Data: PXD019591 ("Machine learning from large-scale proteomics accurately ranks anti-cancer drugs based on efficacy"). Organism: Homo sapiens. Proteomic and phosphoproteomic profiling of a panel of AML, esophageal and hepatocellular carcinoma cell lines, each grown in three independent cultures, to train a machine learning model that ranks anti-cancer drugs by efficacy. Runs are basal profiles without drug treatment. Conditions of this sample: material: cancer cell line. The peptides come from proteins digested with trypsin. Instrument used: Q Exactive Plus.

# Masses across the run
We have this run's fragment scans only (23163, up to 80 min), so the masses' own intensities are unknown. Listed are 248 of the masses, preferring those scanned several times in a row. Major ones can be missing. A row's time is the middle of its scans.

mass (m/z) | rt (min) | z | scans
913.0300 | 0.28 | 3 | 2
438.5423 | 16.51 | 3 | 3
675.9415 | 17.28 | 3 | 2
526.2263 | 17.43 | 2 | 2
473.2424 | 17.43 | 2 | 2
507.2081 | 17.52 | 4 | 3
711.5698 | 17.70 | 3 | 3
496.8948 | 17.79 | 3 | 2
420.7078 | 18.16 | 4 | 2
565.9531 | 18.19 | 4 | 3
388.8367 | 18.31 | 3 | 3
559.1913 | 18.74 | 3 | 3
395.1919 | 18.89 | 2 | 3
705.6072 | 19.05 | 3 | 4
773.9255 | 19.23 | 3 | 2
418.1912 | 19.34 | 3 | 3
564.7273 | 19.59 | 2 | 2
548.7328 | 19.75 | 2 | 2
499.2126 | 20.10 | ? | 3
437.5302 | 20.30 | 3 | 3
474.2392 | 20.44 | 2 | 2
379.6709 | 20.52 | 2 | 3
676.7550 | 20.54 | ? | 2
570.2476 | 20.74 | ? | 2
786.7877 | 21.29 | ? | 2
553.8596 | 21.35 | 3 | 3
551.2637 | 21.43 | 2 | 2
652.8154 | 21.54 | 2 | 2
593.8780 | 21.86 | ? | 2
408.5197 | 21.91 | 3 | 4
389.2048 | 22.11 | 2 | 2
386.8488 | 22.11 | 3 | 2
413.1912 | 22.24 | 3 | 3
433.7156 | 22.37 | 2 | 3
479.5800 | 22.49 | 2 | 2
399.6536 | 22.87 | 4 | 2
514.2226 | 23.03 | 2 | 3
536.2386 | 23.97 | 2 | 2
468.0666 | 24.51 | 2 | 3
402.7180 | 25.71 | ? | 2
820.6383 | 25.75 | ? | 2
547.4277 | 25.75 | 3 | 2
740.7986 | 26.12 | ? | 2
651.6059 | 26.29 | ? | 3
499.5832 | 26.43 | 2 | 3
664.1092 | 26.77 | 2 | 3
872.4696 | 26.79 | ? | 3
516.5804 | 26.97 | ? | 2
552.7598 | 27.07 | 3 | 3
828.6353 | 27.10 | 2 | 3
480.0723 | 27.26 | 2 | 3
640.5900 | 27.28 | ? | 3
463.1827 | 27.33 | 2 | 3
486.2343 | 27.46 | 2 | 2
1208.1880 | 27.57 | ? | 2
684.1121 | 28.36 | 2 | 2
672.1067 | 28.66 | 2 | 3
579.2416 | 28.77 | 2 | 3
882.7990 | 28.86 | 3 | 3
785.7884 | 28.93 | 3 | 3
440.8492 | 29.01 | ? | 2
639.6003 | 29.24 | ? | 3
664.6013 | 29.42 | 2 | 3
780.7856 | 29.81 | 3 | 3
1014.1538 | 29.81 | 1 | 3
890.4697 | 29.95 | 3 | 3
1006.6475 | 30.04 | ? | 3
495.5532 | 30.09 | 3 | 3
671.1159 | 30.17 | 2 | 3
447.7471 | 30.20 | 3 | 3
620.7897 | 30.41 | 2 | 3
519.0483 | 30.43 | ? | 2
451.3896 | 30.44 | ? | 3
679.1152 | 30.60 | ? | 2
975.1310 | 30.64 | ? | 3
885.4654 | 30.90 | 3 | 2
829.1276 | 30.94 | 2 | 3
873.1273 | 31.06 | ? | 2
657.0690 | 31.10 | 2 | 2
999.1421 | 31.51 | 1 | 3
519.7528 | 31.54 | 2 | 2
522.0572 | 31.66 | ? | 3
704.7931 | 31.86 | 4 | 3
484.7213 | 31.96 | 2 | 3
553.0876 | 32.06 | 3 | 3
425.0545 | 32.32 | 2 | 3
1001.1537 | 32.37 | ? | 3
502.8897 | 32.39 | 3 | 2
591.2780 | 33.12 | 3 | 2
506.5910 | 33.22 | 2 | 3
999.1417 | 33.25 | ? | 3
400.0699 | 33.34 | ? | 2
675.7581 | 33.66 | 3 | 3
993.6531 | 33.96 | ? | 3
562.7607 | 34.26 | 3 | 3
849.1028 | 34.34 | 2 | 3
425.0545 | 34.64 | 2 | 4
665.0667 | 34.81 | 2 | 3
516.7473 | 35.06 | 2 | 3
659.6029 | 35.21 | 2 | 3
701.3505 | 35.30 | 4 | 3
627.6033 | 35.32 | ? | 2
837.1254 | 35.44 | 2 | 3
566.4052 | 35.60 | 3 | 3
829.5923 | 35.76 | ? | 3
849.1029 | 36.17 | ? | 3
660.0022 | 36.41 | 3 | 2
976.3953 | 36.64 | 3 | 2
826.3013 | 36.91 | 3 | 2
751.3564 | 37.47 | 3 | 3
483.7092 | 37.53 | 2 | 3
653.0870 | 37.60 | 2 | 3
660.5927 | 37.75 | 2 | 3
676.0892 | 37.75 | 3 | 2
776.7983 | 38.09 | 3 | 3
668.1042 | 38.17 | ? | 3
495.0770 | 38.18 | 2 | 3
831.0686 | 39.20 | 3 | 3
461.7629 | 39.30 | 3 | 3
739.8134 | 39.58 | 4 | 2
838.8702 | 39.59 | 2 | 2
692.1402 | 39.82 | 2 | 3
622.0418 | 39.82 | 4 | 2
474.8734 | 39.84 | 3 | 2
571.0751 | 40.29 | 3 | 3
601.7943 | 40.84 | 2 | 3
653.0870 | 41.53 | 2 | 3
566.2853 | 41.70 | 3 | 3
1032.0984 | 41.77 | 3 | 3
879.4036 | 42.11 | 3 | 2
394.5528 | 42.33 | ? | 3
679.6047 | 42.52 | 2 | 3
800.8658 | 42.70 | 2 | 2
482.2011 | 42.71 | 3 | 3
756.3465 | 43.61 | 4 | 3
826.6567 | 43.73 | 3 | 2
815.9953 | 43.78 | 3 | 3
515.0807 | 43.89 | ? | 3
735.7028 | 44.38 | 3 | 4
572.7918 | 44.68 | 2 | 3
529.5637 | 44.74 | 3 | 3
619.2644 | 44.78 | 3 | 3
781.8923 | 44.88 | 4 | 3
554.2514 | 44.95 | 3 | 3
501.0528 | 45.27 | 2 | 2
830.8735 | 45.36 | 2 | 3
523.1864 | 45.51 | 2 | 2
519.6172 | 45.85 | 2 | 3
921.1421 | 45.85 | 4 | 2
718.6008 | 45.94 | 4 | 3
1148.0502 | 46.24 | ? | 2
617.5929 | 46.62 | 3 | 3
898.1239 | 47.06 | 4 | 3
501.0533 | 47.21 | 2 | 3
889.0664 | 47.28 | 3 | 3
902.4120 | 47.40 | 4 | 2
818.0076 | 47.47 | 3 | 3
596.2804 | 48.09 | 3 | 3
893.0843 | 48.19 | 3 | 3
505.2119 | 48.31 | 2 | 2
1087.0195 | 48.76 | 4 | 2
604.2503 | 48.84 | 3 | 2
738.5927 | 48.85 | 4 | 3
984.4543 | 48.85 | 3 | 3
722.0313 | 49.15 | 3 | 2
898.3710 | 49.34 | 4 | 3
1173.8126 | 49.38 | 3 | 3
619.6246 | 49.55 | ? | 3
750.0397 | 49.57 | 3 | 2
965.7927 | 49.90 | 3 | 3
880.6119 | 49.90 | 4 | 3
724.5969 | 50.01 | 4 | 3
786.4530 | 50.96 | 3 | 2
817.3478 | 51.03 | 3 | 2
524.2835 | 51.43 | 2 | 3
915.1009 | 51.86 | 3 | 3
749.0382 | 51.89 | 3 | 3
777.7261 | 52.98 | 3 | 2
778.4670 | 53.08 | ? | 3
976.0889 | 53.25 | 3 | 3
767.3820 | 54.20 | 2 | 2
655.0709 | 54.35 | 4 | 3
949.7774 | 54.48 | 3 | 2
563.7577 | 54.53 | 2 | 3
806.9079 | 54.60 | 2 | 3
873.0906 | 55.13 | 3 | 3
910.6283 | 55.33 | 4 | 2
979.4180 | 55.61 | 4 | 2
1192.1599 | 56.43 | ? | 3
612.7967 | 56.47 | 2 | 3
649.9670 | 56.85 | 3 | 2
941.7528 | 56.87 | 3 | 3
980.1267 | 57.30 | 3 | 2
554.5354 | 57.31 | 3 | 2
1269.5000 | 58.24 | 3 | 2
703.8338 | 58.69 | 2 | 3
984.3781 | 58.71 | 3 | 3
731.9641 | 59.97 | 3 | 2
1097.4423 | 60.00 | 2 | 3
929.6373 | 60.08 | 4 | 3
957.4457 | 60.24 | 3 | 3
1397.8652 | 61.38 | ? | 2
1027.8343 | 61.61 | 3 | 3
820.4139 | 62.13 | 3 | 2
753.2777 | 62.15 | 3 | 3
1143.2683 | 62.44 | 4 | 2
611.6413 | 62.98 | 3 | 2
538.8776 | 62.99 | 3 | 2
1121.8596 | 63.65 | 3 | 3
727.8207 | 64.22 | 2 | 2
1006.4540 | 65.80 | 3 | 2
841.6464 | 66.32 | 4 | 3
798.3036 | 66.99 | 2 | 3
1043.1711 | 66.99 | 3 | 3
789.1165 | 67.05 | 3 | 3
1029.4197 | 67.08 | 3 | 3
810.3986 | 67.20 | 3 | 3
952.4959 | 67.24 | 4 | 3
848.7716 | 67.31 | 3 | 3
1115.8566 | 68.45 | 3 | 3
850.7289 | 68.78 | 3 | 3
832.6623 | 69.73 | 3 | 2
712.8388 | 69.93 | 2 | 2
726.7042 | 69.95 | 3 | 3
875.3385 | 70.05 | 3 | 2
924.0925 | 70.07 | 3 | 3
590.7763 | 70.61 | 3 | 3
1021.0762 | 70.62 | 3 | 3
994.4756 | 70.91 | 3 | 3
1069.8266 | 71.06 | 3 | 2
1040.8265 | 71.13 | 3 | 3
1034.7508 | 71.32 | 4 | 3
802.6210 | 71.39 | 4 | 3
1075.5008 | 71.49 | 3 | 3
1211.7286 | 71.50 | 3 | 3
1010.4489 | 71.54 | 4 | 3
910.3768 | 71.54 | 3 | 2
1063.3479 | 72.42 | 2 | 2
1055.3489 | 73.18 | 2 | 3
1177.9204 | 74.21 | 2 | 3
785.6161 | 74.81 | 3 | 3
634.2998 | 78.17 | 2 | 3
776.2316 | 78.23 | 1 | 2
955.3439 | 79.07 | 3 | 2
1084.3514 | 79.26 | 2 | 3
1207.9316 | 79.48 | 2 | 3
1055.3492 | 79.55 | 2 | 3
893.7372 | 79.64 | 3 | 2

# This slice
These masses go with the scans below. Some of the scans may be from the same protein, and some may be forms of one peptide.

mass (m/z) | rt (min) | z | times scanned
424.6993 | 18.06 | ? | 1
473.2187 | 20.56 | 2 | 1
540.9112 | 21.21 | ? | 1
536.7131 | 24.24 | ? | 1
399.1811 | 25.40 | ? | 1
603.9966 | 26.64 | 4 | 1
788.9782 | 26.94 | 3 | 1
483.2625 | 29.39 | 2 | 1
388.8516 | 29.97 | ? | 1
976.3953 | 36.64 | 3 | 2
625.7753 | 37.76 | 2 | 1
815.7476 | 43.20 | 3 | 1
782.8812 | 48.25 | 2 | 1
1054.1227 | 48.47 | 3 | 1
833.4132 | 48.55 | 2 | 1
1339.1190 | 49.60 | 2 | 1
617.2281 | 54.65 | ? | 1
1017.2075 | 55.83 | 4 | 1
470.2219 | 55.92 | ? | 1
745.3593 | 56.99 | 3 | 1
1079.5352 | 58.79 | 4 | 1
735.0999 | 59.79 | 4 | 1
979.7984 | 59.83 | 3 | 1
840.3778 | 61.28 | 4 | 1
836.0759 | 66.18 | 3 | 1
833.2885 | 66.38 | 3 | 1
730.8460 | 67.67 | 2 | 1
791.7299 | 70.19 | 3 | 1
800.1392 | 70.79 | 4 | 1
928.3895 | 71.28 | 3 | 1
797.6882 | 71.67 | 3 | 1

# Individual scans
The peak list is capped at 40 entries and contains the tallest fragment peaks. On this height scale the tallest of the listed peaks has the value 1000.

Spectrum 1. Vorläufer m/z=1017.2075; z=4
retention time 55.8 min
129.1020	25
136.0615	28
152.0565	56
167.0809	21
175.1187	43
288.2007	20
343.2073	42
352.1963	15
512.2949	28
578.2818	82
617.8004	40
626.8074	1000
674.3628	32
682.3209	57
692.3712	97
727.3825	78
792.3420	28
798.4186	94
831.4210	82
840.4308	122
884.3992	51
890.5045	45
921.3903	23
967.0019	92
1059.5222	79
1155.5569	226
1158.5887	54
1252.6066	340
Peptide call: NS(+79.97)PVTKT(+79.97)PPRDLPTIPGVTS(+79.97)PSSDEPPMEASQSHLR (0.55) / NS(+79.97)PVT(+79.97)KTPPRDLPTIPGVTS(+79.97)PSSDEPPMEASQSHLR (0.10) / NS(+79.97)PVTKTPPRDLPT(+79.97)IPGVTS(+79.97)PSSDEPPMEASQSHLR (0.05)
Too few site-determining ions to place the modification firmly.
Protein: Eukaryotic translation initiation factor 4E-binding protein 1 (EIF4EBP1, Q13541), if the peptide is right
Annotated peaks under the best match: 175.1187 [y1] | 288.2007 [y2] | 512.2949 [y4] | 727.3825 [y6] | 798.4186 [y7] | 1155.5569 [y10] | 578.2818 [y10++] | 1252.6066 [y11] | 626.8074 [y11++] | 884.3992 [y16++] | 617.8004 [y11-H2O++] | 682.3209 [y12-H2O++] | 840.4308 [b15-H3PO4++] | 967.0019 [b18-H3PO4++]

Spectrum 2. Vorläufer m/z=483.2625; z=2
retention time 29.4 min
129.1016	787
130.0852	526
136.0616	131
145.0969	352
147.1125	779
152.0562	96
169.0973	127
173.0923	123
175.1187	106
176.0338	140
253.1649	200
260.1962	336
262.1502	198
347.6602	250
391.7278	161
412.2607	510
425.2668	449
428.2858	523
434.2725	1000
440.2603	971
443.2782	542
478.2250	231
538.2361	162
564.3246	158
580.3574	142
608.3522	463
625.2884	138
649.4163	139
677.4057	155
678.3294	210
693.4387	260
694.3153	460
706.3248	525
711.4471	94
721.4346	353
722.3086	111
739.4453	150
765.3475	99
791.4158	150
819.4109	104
Peptide call: LRTS(+79.97)PALK (0.80) / LRT(+79.97)SPALK (0.05)
Too few site-determining ions to place the modification firmly.
Protein: Centrosomal protein of 170 kDa (CEP170, Q5SW79)
Annotated peaks under the best match: 147.1125 [y1] | 260.1962 [y2] | 428.2858 [y4] | 538.2361 [b4] | 706.3248 [b6] | 819.4109 [b7] | 129.1016 [y1-H2O] | 130.0852 [y1-NH3] | 253.1649 [b2-NH3] | 440.2603 [b4-H3PO4] | 608.3522 [b6-H3PO4] | 721.4346 [b7-H3PO4] | 678.3294 [a6] | 791.4158 [a7] | 434.2725 [p-H3PO4++] | 169.0973 [internal PA]

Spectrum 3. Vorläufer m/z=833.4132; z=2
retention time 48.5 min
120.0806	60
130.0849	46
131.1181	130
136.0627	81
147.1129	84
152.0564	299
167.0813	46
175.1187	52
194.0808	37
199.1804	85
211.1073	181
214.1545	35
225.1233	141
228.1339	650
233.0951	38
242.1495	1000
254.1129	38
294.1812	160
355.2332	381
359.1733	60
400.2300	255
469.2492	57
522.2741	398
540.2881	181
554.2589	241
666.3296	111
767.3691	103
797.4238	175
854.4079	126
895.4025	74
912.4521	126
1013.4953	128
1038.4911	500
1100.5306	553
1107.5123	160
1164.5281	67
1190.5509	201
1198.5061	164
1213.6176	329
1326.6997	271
Peptide call: IQIISTDSAVAS(+79.97)PQR (0.99)
Protein: Nuclear receptor subfamily 2 group C member 2 (NR2C2, P49116)
Annotated peaks: 175.1187 [y1] | 400.2300 [y3] | 895.4025 [y8] | 1198.5061 [y11] | 242.1495 [b2] | 355.2332 [b3] | 469.2492 [y4-H3PO4] | 540.2881 [y5-H3PO4] | 797.4238 [y8-H3PO4] | 1013.4953 [y10-H3PO4] | 1100.5306 [y11-H3PO4] | 1213.6176 [y12-H3PO4] | 1326.6997 [y13-H3PO4] | 225.1233 [b2-NH3] | 214.1545 [a2]

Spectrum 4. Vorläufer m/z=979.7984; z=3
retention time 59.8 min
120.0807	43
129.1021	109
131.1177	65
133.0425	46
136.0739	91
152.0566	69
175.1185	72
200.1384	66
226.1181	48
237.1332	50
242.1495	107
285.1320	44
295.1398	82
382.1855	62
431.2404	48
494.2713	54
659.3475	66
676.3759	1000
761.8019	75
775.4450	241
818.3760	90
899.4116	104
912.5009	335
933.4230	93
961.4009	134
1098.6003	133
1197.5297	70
Peptide call: LQPFHS(+79.97)TELEDDAIYSVHVPAGLYR (0.50) / LQPFHST(+79.97)ELEDDAIYSVHVPAGLYR (0.25) / LQPFHSTELEDDAIY(+79.97)SVHVPAGLYR (0.10)
Too few site-determining ions to place the modification firmly.
Protein: ARF GTPase-activating protein GIT1 (GIT1, Q9Y2X7)
Annotated peaks under the best match: 175.1185 [y1] | 676.3759 [y6] | 775.4450 [y7] | 912.5009 [y8] | 1098.6003 [y10] | 899.4116 [y23+++] | 242.1495 [b2] | 659.3475 [y6-NH3] | 226.1181 [internal QP] | 237.1332 [internal VH] | 285.1320 [internal FH] | 382.1855 [internal PFH] | 120.0807 [immonium F] | 136.0739 [immonium Y]

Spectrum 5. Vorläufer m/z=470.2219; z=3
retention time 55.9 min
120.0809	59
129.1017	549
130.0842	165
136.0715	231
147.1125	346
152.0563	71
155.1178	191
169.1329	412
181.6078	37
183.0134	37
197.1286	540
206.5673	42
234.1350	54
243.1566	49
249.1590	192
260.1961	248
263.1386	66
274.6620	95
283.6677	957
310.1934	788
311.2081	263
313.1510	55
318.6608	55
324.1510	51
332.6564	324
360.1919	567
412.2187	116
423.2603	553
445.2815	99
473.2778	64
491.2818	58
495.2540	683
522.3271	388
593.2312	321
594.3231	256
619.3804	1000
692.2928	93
Peptide call: S(+79.97)IKS(+79.97)DVPVYLK (0.99)
Protein: Centrosomal protein of 170 kDa (CEP170, Q5SW79)
Annotated peaks: 147.1125 [y1] | 260.1961 [y2] | 423.2603 [y3] | 522.3271 [y4] | 619.3804 [y5] | 310.1934 [y5++] | 129.1017 [y1-H2O] | 130.0842 [y1-NH3] | 311.2081 [b3-H3PO4] | 593.2312 [b5-H3PO4] | 692.2928 [b6-H3PO4] | 169.1329 [internal VP-CO] | 197.1286 [internal VP] | 263.1386 [internal VY] | 360.1919 [internal PVY] | 473.2778 [internal PVYL]

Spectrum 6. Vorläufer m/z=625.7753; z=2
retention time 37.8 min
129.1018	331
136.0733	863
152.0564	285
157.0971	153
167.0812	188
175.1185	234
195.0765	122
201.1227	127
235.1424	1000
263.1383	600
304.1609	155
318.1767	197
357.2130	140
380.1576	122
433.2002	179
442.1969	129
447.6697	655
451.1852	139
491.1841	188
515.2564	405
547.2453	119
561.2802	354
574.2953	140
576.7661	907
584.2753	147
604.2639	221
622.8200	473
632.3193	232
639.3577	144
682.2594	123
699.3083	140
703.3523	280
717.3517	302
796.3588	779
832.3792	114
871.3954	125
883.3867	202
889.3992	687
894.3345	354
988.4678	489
Peptide call: VGLSPDS(+79.97)PAGDR (0.99)
Protein: Caskin-2 (CASKIN2, Q8WXE0)
Annotated peaks: 175.1185 [y1] | 515.2564 [y5] | 682.2594 [y6] | 894.3345 [y8] | 447.6697 [y8++] | 491.1841 [y9++] | 157.0971 [b2] | 357.2130 [b4] | 584.2753 [y6-H3PO4] | 699.3083 [y7-H3PO4] | 796.3588 [y8-H3PO4] | 883.3867 [y9-H3PO4] | 442.1969 [y9-H3PO4++] | 129.1018 [a2]

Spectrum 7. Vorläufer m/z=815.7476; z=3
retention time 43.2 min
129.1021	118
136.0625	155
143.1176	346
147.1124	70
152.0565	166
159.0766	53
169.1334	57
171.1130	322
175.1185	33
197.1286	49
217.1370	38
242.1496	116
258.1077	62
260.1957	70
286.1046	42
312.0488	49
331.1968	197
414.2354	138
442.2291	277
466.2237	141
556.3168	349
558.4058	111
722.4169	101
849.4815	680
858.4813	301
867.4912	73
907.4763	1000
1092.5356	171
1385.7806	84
Peptide call: GIASTSDPPTANIKPTPVVST(+79.97)PSK (0.80) / GIASTSDPPTANIKPTPVVS(+79.97)TPSK (0.05)
Too few site-determining ions to place the modification firmly.
Protein: Nucleoprotein TPR (TPR, P12270)
Annotated peaks under the best match: 147.1124 [y1] | 331.1968 [y3] | 1092.5356 [y10] | 907.4763 [y17++] | 171.1130 [b2] | 242.1496 [b3] | 129.1021 [y1-H2O] | 414.2354 [y4-H3PO4] | 858.4813 [y17-H3PO4++] | 143.1176 [a2] | 159.0766 [internal AS] | 169.1334 [internal PV-CO] | 197.1286 [internal PV]

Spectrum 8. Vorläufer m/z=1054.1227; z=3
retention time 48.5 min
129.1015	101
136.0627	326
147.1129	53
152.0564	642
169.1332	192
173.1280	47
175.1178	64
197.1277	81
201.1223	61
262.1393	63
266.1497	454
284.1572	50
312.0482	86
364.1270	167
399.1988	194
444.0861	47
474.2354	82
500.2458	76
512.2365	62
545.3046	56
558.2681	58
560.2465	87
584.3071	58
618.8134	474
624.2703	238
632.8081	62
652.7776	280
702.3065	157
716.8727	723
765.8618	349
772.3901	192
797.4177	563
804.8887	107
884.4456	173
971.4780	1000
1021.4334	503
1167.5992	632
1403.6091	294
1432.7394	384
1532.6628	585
Peptide call: SLGYHGSSYS(+79.97)PEGVEPVS(+79.97)PVSSPSLTHDK (0.65) / SLGYHGS(+79.97)SYSPEGVEPVS(+79.97)PVSSPSLTHDK (0.15) / SLGYHGSS(+79.97)YSPEGVEPVS(+79.97)PVSSPSLTHDK (0.15)
Too few site-determining ions to place the modification firmly.
Protein: Nuclear receptor corepressor 2 (NCOR2, Q9Y618)
Annotated peaks under the best match: 147.1129 [y1] | 262.1393 [y2] | 399.1988 [y3] | 500.2458 [y4] | 797.4177 [y7] | 884.4456 [y8] | 971.4780 [y9] | 1167.5992 [y11] | 584.3071 [y11++] | 765.8618 [y14++] | 201.1223 [b2] | 558.2681 [b5] | 129.1015 [y1-H2O] | 618.8134 [y12-H3PO4++] | 1432.7394 [y14-H3PO4] | 716.8727 [y14-H3PO4++] | 1021.4334 [b10-H3PO4] | 624.2703 [b12-H3PO4++] | 652.7776 [b13-H3PO4++] | 1403.6091 [b14-H3PO4] | 1532.6628 [b15-H3PO4] | 173.1280 [a2] | 169.1332 [internal PV-CO] | 197.1277 [internal PV] | 364.1270 [internal PVS(+79.97)] | 512.2365 [internal PEGVE] | 560.2465 [internal PVS(+79.97)PV]

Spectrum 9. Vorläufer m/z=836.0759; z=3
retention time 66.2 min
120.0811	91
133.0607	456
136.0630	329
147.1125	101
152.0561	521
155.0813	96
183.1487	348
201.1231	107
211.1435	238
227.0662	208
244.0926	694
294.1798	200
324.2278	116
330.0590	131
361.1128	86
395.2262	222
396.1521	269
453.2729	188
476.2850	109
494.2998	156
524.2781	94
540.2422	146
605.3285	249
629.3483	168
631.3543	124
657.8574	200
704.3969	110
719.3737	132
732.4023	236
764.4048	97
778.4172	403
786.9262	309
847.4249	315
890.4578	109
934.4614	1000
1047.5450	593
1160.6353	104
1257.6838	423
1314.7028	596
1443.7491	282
Peptide call: DQST(+79.97)PIIEVEGPLLSDTHVTFK (0.75) / DQS(+79.97)TPIIEVEGPLLSDTHVTFK (0.20)
Too few site-determining ions to place the modification firmly.
Protein: Nuclear receptor subfamily 2 group C member 2 (NR2C2, P49116)
Annotated peaks under the best match: 147.1125 [y1] | 294.1798 [y2] | 395.2262 [y3] | 494.2998 [y4] | 631.3543 [y5] | 732.4023 [y6] | 847.4249 [y7] | 934.4614 [y8] | 1047.5450 [y9] | 524.2781 [y9++] | 1160.6353 [y10] | 1257.6838 [y11] | 629.3483 [y11++] | 1314.7028 [y12] | 657.8574 [y12++] | 1443.7491 [y13] | 244.0926 [b2] | 476.2850 [y4-H2O] | 227.0662 [b2-NH3] | 155.0813 [internal GP] | 183.1487 [internal PI-CO] | 201.1231 [internal LS] | 211.1435 [internal PI] | 324.2278 [internal PII] | 453.2729 [internal PIIE] | 120.0811 [immonium F]

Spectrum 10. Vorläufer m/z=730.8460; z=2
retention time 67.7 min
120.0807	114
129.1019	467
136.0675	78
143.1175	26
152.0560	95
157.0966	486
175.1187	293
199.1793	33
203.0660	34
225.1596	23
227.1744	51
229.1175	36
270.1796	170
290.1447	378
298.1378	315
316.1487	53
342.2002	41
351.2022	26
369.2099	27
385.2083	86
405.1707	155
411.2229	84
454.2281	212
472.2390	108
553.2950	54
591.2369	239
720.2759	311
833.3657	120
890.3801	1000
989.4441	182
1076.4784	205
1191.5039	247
Peptide call: (+43.01)-ILDSVGIEADDDR (0.90)
Protein: Large ribosomal subunit protein P2 (RPLP2, P05387)
Annotated peaks: 175.1187 [y1] | 290.1447 [y2] | 405.1707 [y3] | 591.2369 [y5] | 720.2759 [y6] | 833.3657 [y7] | 890.3801 [y8] | 989.4441 [y9] | 1076.4784 [y10] | 1191.5039 [y11] | 157.0966 [b1] | 270.1796 [b2] | 385.2083 [b3] | 472.2390 [b4] | 454.2281 [b4-H2O] | 553.2950 [b5-H2O] | 129.1019 [a1] | 203.0660 [internal DS] | 229.1175 [internal LD] | 298.1378 [internal LDS-H2O] | 316.1487 [internal LDS]

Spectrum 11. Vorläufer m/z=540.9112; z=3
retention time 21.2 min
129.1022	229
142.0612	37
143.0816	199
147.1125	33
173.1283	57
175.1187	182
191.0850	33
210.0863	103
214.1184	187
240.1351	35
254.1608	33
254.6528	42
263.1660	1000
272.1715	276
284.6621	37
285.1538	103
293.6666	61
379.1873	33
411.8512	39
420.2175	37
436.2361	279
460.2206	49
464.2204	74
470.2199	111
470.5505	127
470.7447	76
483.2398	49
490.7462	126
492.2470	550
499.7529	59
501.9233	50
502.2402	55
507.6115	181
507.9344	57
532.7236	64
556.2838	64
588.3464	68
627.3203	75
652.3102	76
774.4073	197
Peptide call: LGNAGDVC(+57.02)VPQAS(+79.97)PR (0.90)
Protein: Coiled-coil domain-containing protein 8 (CCDC8, Q9H0W5)
Annotated peaks: 175.1187 [y1] | 272.1715 [y2] | 285.1538 [b3] | 627.3203 [b7] | 254.1608 [y2-H2O]

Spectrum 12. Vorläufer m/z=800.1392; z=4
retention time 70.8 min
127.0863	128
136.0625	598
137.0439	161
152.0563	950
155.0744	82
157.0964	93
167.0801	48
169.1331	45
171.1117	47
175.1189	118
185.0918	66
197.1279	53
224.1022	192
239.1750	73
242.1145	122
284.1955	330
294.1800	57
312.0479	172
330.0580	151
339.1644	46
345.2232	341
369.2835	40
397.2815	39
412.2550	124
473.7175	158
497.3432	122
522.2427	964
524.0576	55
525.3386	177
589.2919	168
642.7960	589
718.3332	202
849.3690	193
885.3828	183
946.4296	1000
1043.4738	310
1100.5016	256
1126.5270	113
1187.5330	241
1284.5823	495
Peptide call: LGLLGALMAEDGVRGS(+79.97)PPVPSGPPMEEDGLR (0.90)
Protein: Sentrin-specific protease 3 (SENP3, Q9H4L4)
Annotated peaks: 175.1189 [y1] | 345.2232 [y3] | 589.2919 [y5] | 718.3332 [y6] | 849.3690 [y7] | 946.4296 [y8] | 473.7175 [y8++] | 1043.4738 [y9] | 522.2427 [y9++] | 1100.5016 [y10] | 1187.5330 [y11] | 1284.5823 [y12] | 642.7960 [y12++] | 171.1117 [b2] | 284.1955 [b3] | 397.2815 [b4] | 525.3386 [b6] | 369.2835 [a4] | 497.3432 [a6] | 157.0964 [internal GV] | 167.0801 [internal PS-H2O] | 169.1331 [internal PV-CO] | 185.0918 [internal PS] | 197.1279 [internal PV] | 224.1022 [internal PSG-H2O] | 242.1145 [internal PSG] | 294.1800 [internal PPV] | 339.1644 [internal PSGP]

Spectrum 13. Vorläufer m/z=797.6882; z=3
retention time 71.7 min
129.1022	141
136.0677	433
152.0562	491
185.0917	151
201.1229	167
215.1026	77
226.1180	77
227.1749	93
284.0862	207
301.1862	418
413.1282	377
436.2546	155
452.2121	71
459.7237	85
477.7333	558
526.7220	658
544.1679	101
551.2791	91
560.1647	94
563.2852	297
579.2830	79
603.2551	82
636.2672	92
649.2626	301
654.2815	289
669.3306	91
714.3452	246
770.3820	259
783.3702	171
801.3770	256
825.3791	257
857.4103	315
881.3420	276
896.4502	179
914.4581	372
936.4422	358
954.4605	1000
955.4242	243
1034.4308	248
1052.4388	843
Peptide call: VGS(+79.97)PLDYSLVDLPSTNGQS(+79.97)PGK (0.98)
Protein: Remodeling and spacing factor 1 (RSF1, Q96T23)
Annotated peaks: 301.1862 [y3] | 1052.4388 [y10] | 526.7220 [y10++] | 649.2626 [b6] | 669.3306 [y7-H3PO4] | 770.3820 [y8-H3PO4] | 857.4103 [y9-H3PO4] | 954.4605 [y10-H3PO4] | 1034.4308 [y10-H2O] | 477.7333 [y10-H3PO4++] | 226.1180 [b3-H3PO4] | 436.2546 [b5-H3PO4] | 551.2791 [b6-H3PO4] | 714.3452 [b7-H3PO4] | 801.3770 [b8-H3PO4] | 881.3420 [b8-H2O] | 914.4581 [b9-H3PO4] | 129.1022 [a2] | 185.0917 [internal PS] | 201.1229 [internal SL] | 215.1026 [internal VD]

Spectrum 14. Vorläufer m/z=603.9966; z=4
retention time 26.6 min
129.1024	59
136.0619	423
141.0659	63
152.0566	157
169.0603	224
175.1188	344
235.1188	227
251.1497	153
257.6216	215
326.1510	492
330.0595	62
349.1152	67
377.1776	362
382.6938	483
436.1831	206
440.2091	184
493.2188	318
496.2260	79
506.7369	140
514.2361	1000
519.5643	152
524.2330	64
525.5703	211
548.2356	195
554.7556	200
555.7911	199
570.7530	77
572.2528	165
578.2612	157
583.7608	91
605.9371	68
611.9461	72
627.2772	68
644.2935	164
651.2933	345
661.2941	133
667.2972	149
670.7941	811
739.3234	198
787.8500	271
Peptide call: EGES(+79.97)PTASPHSSATDDLHHSDR (0.60) / EGESPTAS(+79.97)PHSSATDDLHHSDR (0.25) / EGESPT(+79.97)ASPHSSATDDLHHSDR (0.10)
Too few site-determining ions to place the modification firmly.
Protein: E3 ubiquitin-protein ligase RNF220 (RNF220, Q5VTB9)
Annotated peaks under the best match: 175.1188 [y1] | 377.1776 [y3] | 514.2361 [y4] | 257.6216 [y4++] | 651.2933 [y5] | 326.1510 [y5++] | 382.6938 [y6++] | 440.2091 [y7++] | 583.7608 [y10++] | 627.2772 [y11++] | 670.7941 [y12++] | 739.3234 [y13++] | 493.2188 [y13+++] | 787.8500 [y14++] | 525.5703 [y14+++] | 578.2612 [y16+++] | 611.9461 [y17+++] | 644.2935 [y18+++] | 496.2260 [y4-H2O] | 169.0603 [b2-H2O] | 235.1188 [internal PH] | 251.1497 [internal LH]

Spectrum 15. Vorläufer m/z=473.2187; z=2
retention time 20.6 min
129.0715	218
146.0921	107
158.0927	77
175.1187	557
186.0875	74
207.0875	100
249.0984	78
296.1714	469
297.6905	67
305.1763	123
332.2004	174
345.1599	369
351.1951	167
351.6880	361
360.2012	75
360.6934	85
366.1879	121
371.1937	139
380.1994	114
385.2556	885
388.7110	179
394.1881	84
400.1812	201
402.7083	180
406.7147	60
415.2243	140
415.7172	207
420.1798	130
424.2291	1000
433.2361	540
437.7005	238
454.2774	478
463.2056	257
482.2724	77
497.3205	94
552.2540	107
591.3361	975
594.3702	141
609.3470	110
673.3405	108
Peptide call: AGQHS(+79.97)PLR (0.99)
Protein: Sentrin-specific protease 3 (SENP3, Q9H4L4)
Annotated peaks: 175.1187 [y1] | 385.2556 [y3] | 552.2540 [y4] | 345.1599 [y5++] | 437.7005 [y7++] | 158.0927 [y1-NH3] | 454.2774 [y4-H3PO4] | 591.3361 [y5-H3PO4] | 296.1714 [y5-H3PO4++] | 360.2012 [y6-H3PO4++] | 400.1812 [y6-H2O++] | 388.7110 [y7-H3PO4++] | 463.2056 [b5-H3PO4] | 673.3405 [b7-H3PO4] | 424.2291 [p-H3PO4++] | 186.0875 [internal GQ]

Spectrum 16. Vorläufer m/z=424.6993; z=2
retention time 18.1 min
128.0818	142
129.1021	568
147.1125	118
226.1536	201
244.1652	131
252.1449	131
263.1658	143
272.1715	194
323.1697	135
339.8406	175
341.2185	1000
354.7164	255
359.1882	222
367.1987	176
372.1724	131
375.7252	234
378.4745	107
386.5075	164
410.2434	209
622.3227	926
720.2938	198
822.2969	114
Peptide call: KPDS(+79.97)PPK (0.99)
Protein: Remodeling and spacing factor 1 (RSF1, Q96T23)
Annotated peaks: 147.1125 [y1] | 244.1652 [y2] | 341.2185 [y3] | 720.2938 [y6] | 226.1536 [b2] | 129.1021 [y1-H2O] | 410.2434 [y4-H3PO4] | 622.3227 [y6-H3PO4] | 323.1697 [b3-H2O]

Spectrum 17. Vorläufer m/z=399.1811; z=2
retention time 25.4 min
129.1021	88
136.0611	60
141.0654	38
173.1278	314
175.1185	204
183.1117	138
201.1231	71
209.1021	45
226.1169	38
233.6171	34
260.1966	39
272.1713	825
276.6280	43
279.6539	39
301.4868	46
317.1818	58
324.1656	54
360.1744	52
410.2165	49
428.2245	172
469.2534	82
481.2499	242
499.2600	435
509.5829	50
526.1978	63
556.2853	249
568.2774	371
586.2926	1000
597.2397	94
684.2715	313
Peptide call: LSASS(+79.97)PR (0.65) / ISAS(+79.97)SPR (0.25) / LSAS(+79.97)SPR (0.10)
Protein: Arf-GAP with GTPase, ANK repeat and PH domain-containing protein 2 (AGAP2, Q99490) (or a close relative)
Annotated peaks under the best match: 175.1185 [y1] | 272.1713 [y2] | 597.2397 [y5] | 684.2715 [y6] | 201.1231 [b2] | 428.2245 [y4-H3PO4] | 499.2600 [y5-H3PO4] | 586.2926 [y6-H3PO4] | 183.1117 [b2-H2O] | 173.1278 [a2]

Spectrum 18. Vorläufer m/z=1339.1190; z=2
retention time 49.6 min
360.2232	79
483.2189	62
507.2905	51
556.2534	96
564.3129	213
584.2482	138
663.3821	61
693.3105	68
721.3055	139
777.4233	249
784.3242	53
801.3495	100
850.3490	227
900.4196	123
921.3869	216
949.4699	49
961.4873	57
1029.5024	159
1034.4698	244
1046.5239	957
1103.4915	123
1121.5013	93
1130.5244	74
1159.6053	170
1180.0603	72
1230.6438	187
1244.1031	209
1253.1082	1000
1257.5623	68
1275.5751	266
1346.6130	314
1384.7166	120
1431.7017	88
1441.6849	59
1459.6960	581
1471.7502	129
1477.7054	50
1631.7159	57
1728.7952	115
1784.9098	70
Peptide call: LMYEHNLQRTAC(+57.02)NMTYGSFGGVK (0.60)
Protein: Protein PTHB1 (BBS9, Q3SYG4), if the peptide is right
Annotated peaks: 360.2232 [y4] | 507.2905 [y5] | 1029.5024 [b8] | 1631.7159 [b13] | 1257.5623 [b22-NH3++]

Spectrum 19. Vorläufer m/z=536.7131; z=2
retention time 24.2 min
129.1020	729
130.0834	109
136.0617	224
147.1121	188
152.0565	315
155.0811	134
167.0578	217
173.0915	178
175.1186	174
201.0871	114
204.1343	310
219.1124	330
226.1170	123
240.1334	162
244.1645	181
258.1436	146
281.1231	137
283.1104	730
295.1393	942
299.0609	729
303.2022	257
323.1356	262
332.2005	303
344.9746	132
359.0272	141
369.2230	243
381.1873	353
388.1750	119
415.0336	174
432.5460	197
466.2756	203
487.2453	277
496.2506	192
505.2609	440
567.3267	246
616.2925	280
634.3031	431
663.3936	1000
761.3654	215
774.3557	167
Peptide call: EAS(+79.97)AESDVGK (0.99)
Protein: Protein ITPRID2 (ITPRID2, P28290)
Annotated peaks: 147.1121 [y1] | 204.1343 [y2] | 303.2022 [y3] | 505.2609 [y5] | 634.3031 [y6] | 201.0871 [b2] | 129.1020 [y1-H2O] | 487.2453 [y5-H2O] | 616.2925 [y6-H2O] | 774.3557 [y8-H3PO4] | 173.0915 [a2]

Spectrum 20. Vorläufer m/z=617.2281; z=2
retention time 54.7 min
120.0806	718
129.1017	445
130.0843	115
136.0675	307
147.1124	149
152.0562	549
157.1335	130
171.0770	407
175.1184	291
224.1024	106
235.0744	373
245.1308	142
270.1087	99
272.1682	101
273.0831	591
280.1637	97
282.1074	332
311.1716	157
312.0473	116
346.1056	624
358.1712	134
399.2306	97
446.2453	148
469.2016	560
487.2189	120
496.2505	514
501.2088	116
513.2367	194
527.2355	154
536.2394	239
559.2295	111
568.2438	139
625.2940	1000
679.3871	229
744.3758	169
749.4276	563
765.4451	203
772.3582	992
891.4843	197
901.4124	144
Peptide call: (-17.03)-QRIDEFES(+79.97)M(+15.99) (0.98)
Protein: Moesin (MSN, P26038) (or a close relative)
Annotated peaks: 496.2505 [b4] | 625.2940 [b5] | 772.3582 [b6] | 901.4124 [b7] | 235.0744 [y2-H3PO4] | 568.2438 [p-H3PO4++] | 120.0806 [immonium F]

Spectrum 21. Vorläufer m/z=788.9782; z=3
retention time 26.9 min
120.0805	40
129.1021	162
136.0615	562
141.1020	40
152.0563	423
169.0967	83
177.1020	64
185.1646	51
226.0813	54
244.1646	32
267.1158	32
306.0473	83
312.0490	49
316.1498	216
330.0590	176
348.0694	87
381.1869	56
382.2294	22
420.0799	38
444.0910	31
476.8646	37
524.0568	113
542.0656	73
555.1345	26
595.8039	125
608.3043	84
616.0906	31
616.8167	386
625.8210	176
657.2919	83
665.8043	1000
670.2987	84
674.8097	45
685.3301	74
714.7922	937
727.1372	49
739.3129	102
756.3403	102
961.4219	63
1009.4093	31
Peptide call: unassigned

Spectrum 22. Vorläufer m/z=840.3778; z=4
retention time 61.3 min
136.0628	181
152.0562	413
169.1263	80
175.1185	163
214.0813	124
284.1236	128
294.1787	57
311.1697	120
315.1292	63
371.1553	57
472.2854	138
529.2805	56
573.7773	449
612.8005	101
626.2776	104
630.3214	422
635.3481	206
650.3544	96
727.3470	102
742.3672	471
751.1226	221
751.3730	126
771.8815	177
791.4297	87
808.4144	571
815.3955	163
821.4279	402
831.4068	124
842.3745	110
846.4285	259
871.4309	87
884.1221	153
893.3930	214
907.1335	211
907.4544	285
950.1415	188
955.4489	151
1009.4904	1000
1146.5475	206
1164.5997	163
Peptide call: SGS(+79.97)TES(+79.97)LNPRPQTTISPADLHGMWYPTVR (0.15) / S(+79.97)GSTES(+79.97)LNPRPQTTISPADLHGMWYPTVR (0.10) / SGS(+79.97)TESLNPRPQT(+79.97)TISPADLHGMWYPTVR (0.10) / SGSTES(+79.97)LNPRPQT(+79.97)TISPADLHGMWYPTVR (0.10)
Too few site-determining ions to place the modification firmly.
Protein: Conserved oligomeric Golgi complex subunit 3 (COG3, Q96JB2), if the peptide is right
Annotated peaks under the best match: 175.1185 [y1] | 472.2854 [y4] | 635.3481 [y5] | 821.4279 [y6] | 1009.4904 [y8] | 1146.5475 [y9] | 573.7773 [y9++] | 630.3214 [y10++] | 771.8815 [y13++] | 815.3955 [y14++] | 808.4144 [y21+++] | 846.4285 [y22+++] | 884.1221 [y23+++] | 214.0813 [b3-H3PO4] | 315.1292 [b4-H3PO4] | 284.1236 [internal PAD] | 371.1553 [internal SPAD]

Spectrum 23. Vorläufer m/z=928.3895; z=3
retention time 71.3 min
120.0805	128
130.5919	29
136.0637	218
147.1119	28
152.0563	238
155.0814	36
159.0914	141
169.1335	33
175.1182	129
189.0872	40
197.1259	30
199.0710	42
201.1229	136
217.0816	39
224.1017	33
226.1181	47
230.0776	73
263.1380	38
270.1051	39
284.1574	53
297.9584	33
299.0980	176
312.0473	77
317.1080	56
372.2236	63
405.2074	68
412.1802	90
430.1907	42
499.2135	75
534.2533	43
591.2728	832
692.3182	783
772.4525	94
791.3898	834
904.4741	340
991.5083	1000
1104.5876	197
Peptide call: DNSISPES(+79.97)DVDTAS(+79.97)TISLVTGETER (0.25) / DNSISPES(+79.97)DVDT(+79.97)ASTISLVTGETER (0.20) / DNSISPESDVDT(+79.97)AS(+79.97)TISLVTGETER (0.10) / DNSIS(+79.97)PESDVDTAS(+79.97)TISLVTGETER (0.10)
Too few site-determining ions to place the modification firmly.
Protein: Centrosomal protein of 170 kDa (CEP170, Q5SW79), if the peptide is right
Annotated peaks under the best match: 175.1182 [y1] | 405.2074 [y3] | 534.2533 [y4] | 591.2728 [y5] | 692.3182 [y6] | 791.3898 [y7] | 904.4741 [y8] | 991.5083 [y9] | 1104.5876 [y10] | 230.0776 [b2] | 317.1080 [b3] | 430.1907 [b4] | 299.0980 [b3-H2O] | 412.1802 [b4-H2O] | 499.2135 [b5-H2O] | 189.0872 [internal DT-CO] | 199.0710 [internal DT-H2O] | 201.1229 [internal SI] | 217.0816 [internal DT]

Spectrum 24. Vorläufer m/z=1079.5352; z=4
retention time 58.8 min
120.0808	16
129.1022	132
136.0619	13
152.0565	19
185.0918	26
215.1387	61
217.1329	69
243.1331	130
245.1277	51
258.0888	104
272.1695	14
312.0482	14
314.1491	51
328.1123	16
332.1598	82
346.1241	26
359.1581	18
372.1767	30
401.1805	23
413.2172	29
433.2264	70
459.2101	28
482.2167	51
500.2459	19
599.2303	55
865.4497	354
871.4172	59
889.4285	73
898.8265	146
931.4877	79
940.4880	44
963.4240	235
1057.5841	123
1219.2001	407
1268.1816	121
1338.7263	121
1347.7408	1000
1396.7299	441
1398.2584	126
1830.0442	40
Peptide call: IEESPFSVEESSTTPC(+57.02)PLLTGGRPLPTLEVKPPDRPS(+79.97)SK (0.30) / IEESPFSVEESSTTPC(+57.02)PLLTGGRPLPTLEVKPPDRPSS(+79.97)K (0.30)
Too few site-determining ions to place the modification firmly.
Protein: Splicing factor, suppressor of white-apricot homolog (SFSWAP, Q12872), if the peptide is right
Annotated peaks under the best match: 963.4240 [y8] | 482.2167 [y8++] | 1268.1816 [y23++] | 1396.7299 [y25++] | 931.4877 [y25+++] | 243.1331 [b2] | 372.1767 [b3] | 459.2101 [b4] | 889.4285 [b8] | 129.1022 [y1-H2O] | 865.4497 [y8-H3PO4] | 433.2264 [y8-H3PO4++] | 1057.5841 [y20-H3PO4++] | 1219.2001 [y23-H3PO4++] | 1347.7408 [y25-H3PO4++] | 1398.2584 [y26-H3PO4++] | 871.4172 [b8-H2O] | 215.1387 [a2] | 185.0918 [internal SP] | 217.1329 [internal PF-CO] | 245.1277 [internal PF] | 258.0888 [internal PC(+57.02)] | 314.1491 [internal SPF-H2O] | 328.1123 [internal EES-H2O] | 332.1598 [internal SPF] | 346.1241 [internal EES] | 120.0808 [immonium F]

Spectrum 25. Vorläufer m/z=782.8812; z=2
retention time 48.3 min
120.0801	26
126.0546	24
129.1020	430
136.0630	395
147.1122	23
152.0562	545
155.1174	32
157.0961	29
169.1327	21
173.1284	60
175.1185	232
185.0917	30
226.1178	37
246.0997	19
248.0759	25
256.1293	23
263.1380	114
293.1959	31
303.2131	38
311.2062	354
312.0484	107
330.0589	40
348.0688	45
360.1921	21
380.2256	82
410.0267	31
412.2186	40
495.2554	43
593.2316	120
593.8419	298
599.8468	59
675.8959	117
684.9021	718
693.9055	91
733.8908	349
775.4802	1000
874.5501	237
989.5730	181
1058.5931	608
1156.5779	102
Peptide call: S(+79.97)IKS(+79.97)DVPVYLKR (0.99)
Protein: Centrosomal protein of 170 kDa (CEP170, Q5SW79)
Annotated peaks: 175.1185 [y1] | 303.2131 [y2] | 775.4802 [y6] | 874.5501 [y7] | 989.5730 [y8] | 1156.5779 [y9] | 1058.5931 [y9-H3PO4] | 311.2062 [b3-H3PO4] | 593.2316 [b5-H3PO4] | 733.8908 [p-H3PO4++] | 263.1380 [internal VY] | 360.1921 [internal PVY]

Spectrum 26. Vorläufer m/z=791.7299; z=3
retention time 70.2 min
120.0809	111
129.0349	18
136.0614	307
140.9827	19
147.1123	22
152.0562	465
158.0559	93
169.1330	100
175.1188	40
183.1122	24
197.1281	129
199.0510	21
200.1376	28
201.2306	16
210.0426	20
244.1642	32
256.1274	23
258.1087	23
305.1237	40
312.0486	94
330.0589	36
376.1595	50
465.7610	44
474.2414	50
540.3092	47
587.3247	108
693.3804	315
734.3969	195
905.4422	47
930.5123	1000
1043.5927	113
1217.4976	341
Peptide call: (+43.01)-NFAADHFNQEILPVFLNANR (0.90)
Protein: Aspartate--tRNA ligase, mitochondrial (DARS2, Q6PI48)
Annotated peaks: 175.1188 [y1] | 474.2414 [y4] | 587.3247 [y5] | 734.3969 [y6] | 930.5123 [y8] | 465.7610 [y8++] | 1043.5927 [y9] | 158.0559 [b1] | 305.1237 [b2] | 376.1595 [b3] | 1217.4976 [b10] | 169.1330 [internal PV-CO] | 197.1281 [internal PV] | 258.1087 [internal QE] | 120.0809 [immonium F]

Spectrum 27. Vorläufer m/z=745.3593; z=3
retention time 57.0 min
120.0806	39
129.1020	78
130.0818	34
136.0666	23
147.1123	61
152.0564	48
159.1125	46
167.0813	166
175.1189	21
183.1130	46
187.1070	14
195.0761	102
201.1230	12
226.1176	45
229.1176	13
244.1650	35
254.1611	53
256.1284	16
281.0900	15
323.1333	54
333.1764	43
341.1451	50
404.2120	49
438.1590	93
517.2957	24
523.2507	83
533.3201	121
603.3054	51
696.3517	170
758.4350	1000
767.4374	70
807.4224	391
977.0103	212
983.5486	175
Peptide call: LS(+79.97)PQDPRPLS(+79.97)PGALQLAGEK (0.90)
Protein: Histone-lysine N-methyltransferase, H3 lysine-79 specific (DOT1L, Q8TEK3)
Annotated peaks: 147.1123 [y1] | 333.1764 [y3] | 404.2120 [y4] | 517.2957 [y5] | 758.4350 [y7] | 983.5486 [y10] | 807.4224 [y15++] | 281.0900 [b2] | 129.1020 [y1-H2O] | 183.1130 [b2-H3PO4] | 523.2507 [b5-H3PO4] | 226.1176 [internal PQ] | 254.1611 [internal PR] | 341.1451 [internal PQD]

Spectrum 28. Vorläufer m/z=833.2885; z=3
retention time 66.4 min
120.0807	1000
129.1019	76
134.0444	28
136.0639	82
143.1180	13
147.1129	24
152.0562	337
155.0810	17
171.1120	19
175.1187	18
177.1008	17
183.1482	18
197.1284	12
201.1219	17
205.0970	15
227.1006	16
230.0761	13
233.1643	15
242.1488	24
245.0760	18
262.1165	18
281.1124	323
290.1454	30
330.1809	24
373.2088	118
Peptide call: DEKKEES(+79.97)EES(+79.97)DDDM(+15.99)GFGLFD (0.40)
Protein: Large ribosomal subunit protein P2 (RPLP2, P05387), if the peptide is right
Annotated peaks: 134.0444 [y1] | 281.1124 [y2] | 245.0760 [b2] | 143.1180 [internal GL-CO] | 171.1120 [internal GL] | 177.1008 [internal GF-CO] | 205.0970 [internal GF] | 262.1165 [internal GFG] | 120.0807 [immonium F]

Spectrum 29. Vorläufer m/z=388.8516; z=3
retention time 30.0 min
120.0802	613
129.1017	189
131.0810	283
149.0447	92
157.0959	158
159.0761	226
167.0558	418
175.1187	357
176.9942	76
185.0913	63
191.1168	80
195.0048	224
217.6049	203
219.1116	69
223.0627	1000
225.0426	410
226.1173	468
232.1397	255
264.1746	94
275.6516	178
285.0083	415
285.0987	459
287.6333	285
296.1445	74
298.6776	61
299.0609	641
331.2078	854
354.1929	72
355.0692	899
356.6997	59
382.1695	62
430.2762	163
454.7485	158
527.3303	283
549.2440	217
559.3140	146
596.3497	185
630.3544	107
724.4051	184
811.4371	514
Peptide call: GTPSQS(+79.97)PVVGR (0.98)
Protein: Arf-GAP domain and FG repeat-containing protein 1 (AGFG1, P52594)
Annotated peaks: 175.1187 [y1] | 232.1397 [y2] | 331.2078 [y3] | 430.2762 [y4] | 527.3303 [y5] | 159.0761 [b2] | 596.3497 [y6-H3PO4] | 298.6776 [y6-H3PO4++] | 724.4051 [y7-H3PO4] | 811.4371 [y8-H3PO4] | 454.7485 [y9-H3PO4++] | 131.0810 [a2]

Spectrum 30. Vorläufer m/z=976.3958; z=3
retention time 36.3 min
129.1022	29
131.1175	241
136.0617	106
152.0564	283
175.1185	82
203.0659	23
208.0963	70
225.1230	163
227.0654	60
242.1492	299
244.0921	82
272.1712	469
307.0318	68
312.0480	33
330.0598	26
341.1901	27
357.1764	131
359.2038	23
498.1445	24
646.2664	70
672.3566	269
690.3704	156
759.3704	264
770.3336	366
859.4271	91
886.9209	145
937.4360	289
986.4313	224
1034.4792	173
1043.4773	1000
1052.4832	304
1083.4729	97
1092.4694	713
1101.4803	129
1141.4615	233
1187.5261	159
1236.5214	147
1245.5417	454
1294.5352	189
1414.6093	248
Peptide call: LQDSSDPDTGSEEEGSSRLS(+79.97)PPHS(+79.97)PR (0.40) / LQDSSDPDTGS(+79.97)EEEGSSRLSPPHS(+79.97)PR (0.15) / LQDSSDPDT(+79.97)GSEEEGSSRLSPPHS(+79.97)PR (0.15) / LQDSSDPDTGSEEEGSS(+79.97)RLSPPHS(+79.97)PR (0.05)
Too few site-determining ions to place the modification firmly.
Protein: Rho guanine nucleotide exchange factor 2 (ARHGEF2, Q92974), if the peptide is right
Annotated peaks under the best match: 175.1185 [y1] | 272.1712 [y2] | 770.3336 [y6] | 1141.4615 [y20++] | 242.1492 [b2] | 357.1764 [b3] | 646.2664 [b6] | 341.1901 [y3-H3PO4] | 672.3566 [y6-H3PO4] | 986.4313 [y18-H3PO4++] | 1092.4694 [y20-H3PO4++] | 1294.5352 [y24-H3PO4++] | 225.1230 [b2-NH3] | 203.0659 [internal DS] | 244.0921 [internal QD]

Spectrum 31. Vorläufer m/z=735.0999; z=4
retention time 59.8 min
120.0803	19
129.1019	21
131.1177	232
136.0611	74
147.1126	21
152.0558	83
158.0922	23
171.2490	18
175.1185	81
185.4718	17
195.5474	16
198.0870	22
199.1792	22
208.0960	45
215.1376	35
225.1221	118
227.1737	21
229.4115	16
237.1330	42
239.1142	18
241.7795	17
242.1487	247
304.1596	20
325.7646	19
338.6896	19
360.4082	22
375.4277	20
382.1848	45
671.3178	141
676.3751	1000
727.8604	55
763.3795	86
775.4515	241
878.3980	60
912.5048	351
Peptide call: LQPFHSTELEDDAIY(+79.97)SVHVPAGLYR (0.80) / LQPFHSTELEDDAIYS(+79.97)VHVPAGLYR (0.10)
Too few site-determining ions to place the modification firmly.
Protein: ARF GTPase-activating protein GIT1 (GIT1, Q9Y2X7)
Annotated peaks under the best match: 175.1185 [y1] | 676.3751 [y6] | 338.6896 [y6++] | 912.5048 [y8] | 671.3178 [y11++] | 727.8604 [y12++] | 763.3795 [y13++] | 878.3980 [y15++] | 242.1487 [b2] | 158.0922 [y1-NH3] | 225.1221 [b2-NH3] | 237.1330 [internal VH] | 382.1848 [internal PFH] | 120.0803 [immonium F]

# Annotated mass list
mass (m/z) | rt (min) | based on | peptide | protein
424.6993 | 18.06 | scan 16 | KPDS(+79.97)PPK | RSF1
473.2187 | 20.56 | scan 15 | AGQHS(+79.97)PLR | SENP3
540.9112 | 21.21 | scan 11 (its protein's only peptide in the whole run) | LGNAGDVC(+57.02)VPQAS(+79.97)PR | CCDC8 (rests on one peptide)
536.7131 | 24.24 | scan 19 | EAS(+79.97)AESDVGK | ITPRID2
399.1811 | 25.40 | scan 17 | LSASS(+79.97)PR (site uncertain) | AGAP2 (or a close relative)
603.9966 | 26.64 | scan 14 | EGES(+79.97)PTASPHSSATDDLHHSDR (site uncertain) | RNF220
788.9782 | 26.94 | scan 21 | unknown | -
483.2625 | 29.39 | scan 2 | LRTS(+79.97)PALK (site uncertain) | CEP170
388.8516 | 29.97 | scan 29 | GTPSQS(+79.97)PVVGR | AGFG1
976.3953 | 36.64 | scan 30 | LQDSSDPDTGSEEEGSSRLS(+79.97)PPHS(+79.97)PR (only a guess) | ARHGEF2, if the peptide is right
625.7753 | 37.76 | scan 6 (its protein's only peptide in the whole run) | VGLSPDS(+79.97)PAGDR | CASKIN2 (rests on one peptide)
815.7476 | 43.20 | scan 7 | GIASTSDPPTANIKPTPVVST(+79.97)PSK (site uncertain) | TPR
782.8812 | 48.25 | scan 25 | S(+79.97)IKS(+79.97)DVPVYLKR | CEP170
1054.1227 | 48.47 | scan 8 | SLGYHGSSYS(+79.97)PEGVEPVS(+79.97)PVSSPSLTHDK (site uncertain) | NCOR2
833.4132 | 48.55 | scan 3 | IQIISTDSAVAS(+79.97)PQR | NR2C2
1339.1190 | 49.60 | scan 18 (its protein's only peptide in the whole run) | LMYEHNLQRTAC(+57.02)NMTYGSFGGVK (uncertain) | BBS9, if the peptide is right (rests on one peptide)
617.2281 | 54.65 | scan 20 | (-17.03)-QRIDEFES(+79.97)M(+15.99) | MSN (or a close relative)
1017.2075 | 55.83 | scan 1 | NS(+79.97)PVTKT(+79.97)PPRDLPTIPGVTS(+79.97)PSSDEPPMEASQSHLR (uncertain) | EIF4EBP1, if the peptide is right
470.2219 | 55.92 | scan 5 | S(+79.97)IKS(+79.97)DVPVYLK | CEP170
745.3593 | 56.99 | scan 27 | LS(+79.97)PQDPRPLS(+79.97)PGALQLAGEK | DOT1L
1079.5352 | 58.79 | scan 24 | IEESPFSVEESSTTPC(+57.02)PLLTGGRPLPTLEVKPPDRPS(+79.97)SK (only a guess) | SFSWAP, if the peptide is right
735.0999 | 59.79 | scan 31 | LQPFHSTELEDDAIY(+79.97)SVHVPAGLYR (site uncertain) | GIT1
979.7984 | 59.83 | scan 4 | LQPFHS(+79.97)TELEDDAIYSVHVPAGLYR (site uncertain) | GIT1
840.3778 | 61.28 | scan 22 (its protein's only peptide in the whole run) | SGS(+79.97)TES(+79.97)LNPRPQTTISPADLHGMWYPTVR (only a guess) | COG3, if the peptide is right (rests on one peptide)
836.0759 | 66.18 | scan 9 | DQST(+79.97)PIIEVEGPLLSDTHVTFK (site uncertain) | NR2C2
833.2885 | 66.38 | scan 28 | DEKKEES(+79.97)EES(+79.97)DDDM(+15.99)GFGLFD (only a guess) | RPLP2, if the peptide is right
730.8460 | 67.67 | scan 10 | (+43.01)-ILDSVGIEADDDR | RPLP2
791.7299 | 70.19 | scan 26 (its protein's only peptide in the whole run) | (+43.01)-NFAADHFNQEILPVFLNANR | DARS2 (rests on one peptide)
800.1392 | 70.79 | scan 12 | LGLLGALMAEDGVRGS(+79.97)PPVPSGPPMEEDGLR | SENP3
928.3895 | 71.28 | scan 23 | DNSISPES(+79.97)DVDTAS(+79.97)TISLVTGETER (only a guess) | CEP170, if the peptide is right
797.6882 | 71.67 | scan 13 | VGS(+79.97)PLDYSLVDLPSTNGQS(+79.97)PGK | RSF1

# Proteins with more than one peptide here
- Scans 2, 5 and 25: 3 peptides of Centrosomal protein of 170 kDa (CEP170, Q5SW79). These scans cover residues 356-367 and 1257-1264 of its 1584 residues. Scan 23 may belong here too.
- Scans 3 and 9: 2 peptides of Nuclear receptor subfamily 2 group C member 2 (NR2C2, P49116). These scans cover residues 8-22 and 349-370 of its 596 residues.
- Scans 12 and 15: 2 peptides of Sentrin-specific protease 3 (SENP3, Q9H4L4). These scans cover residues 197-227 and 303-310 of its 574 residues.
- Scans 13 and 16: 2 peptides of Remodeling and spacing factor 1 (RSF1, Q96T23). These scans cover residues 745-751 and 1357-1378 of its 1441 residues.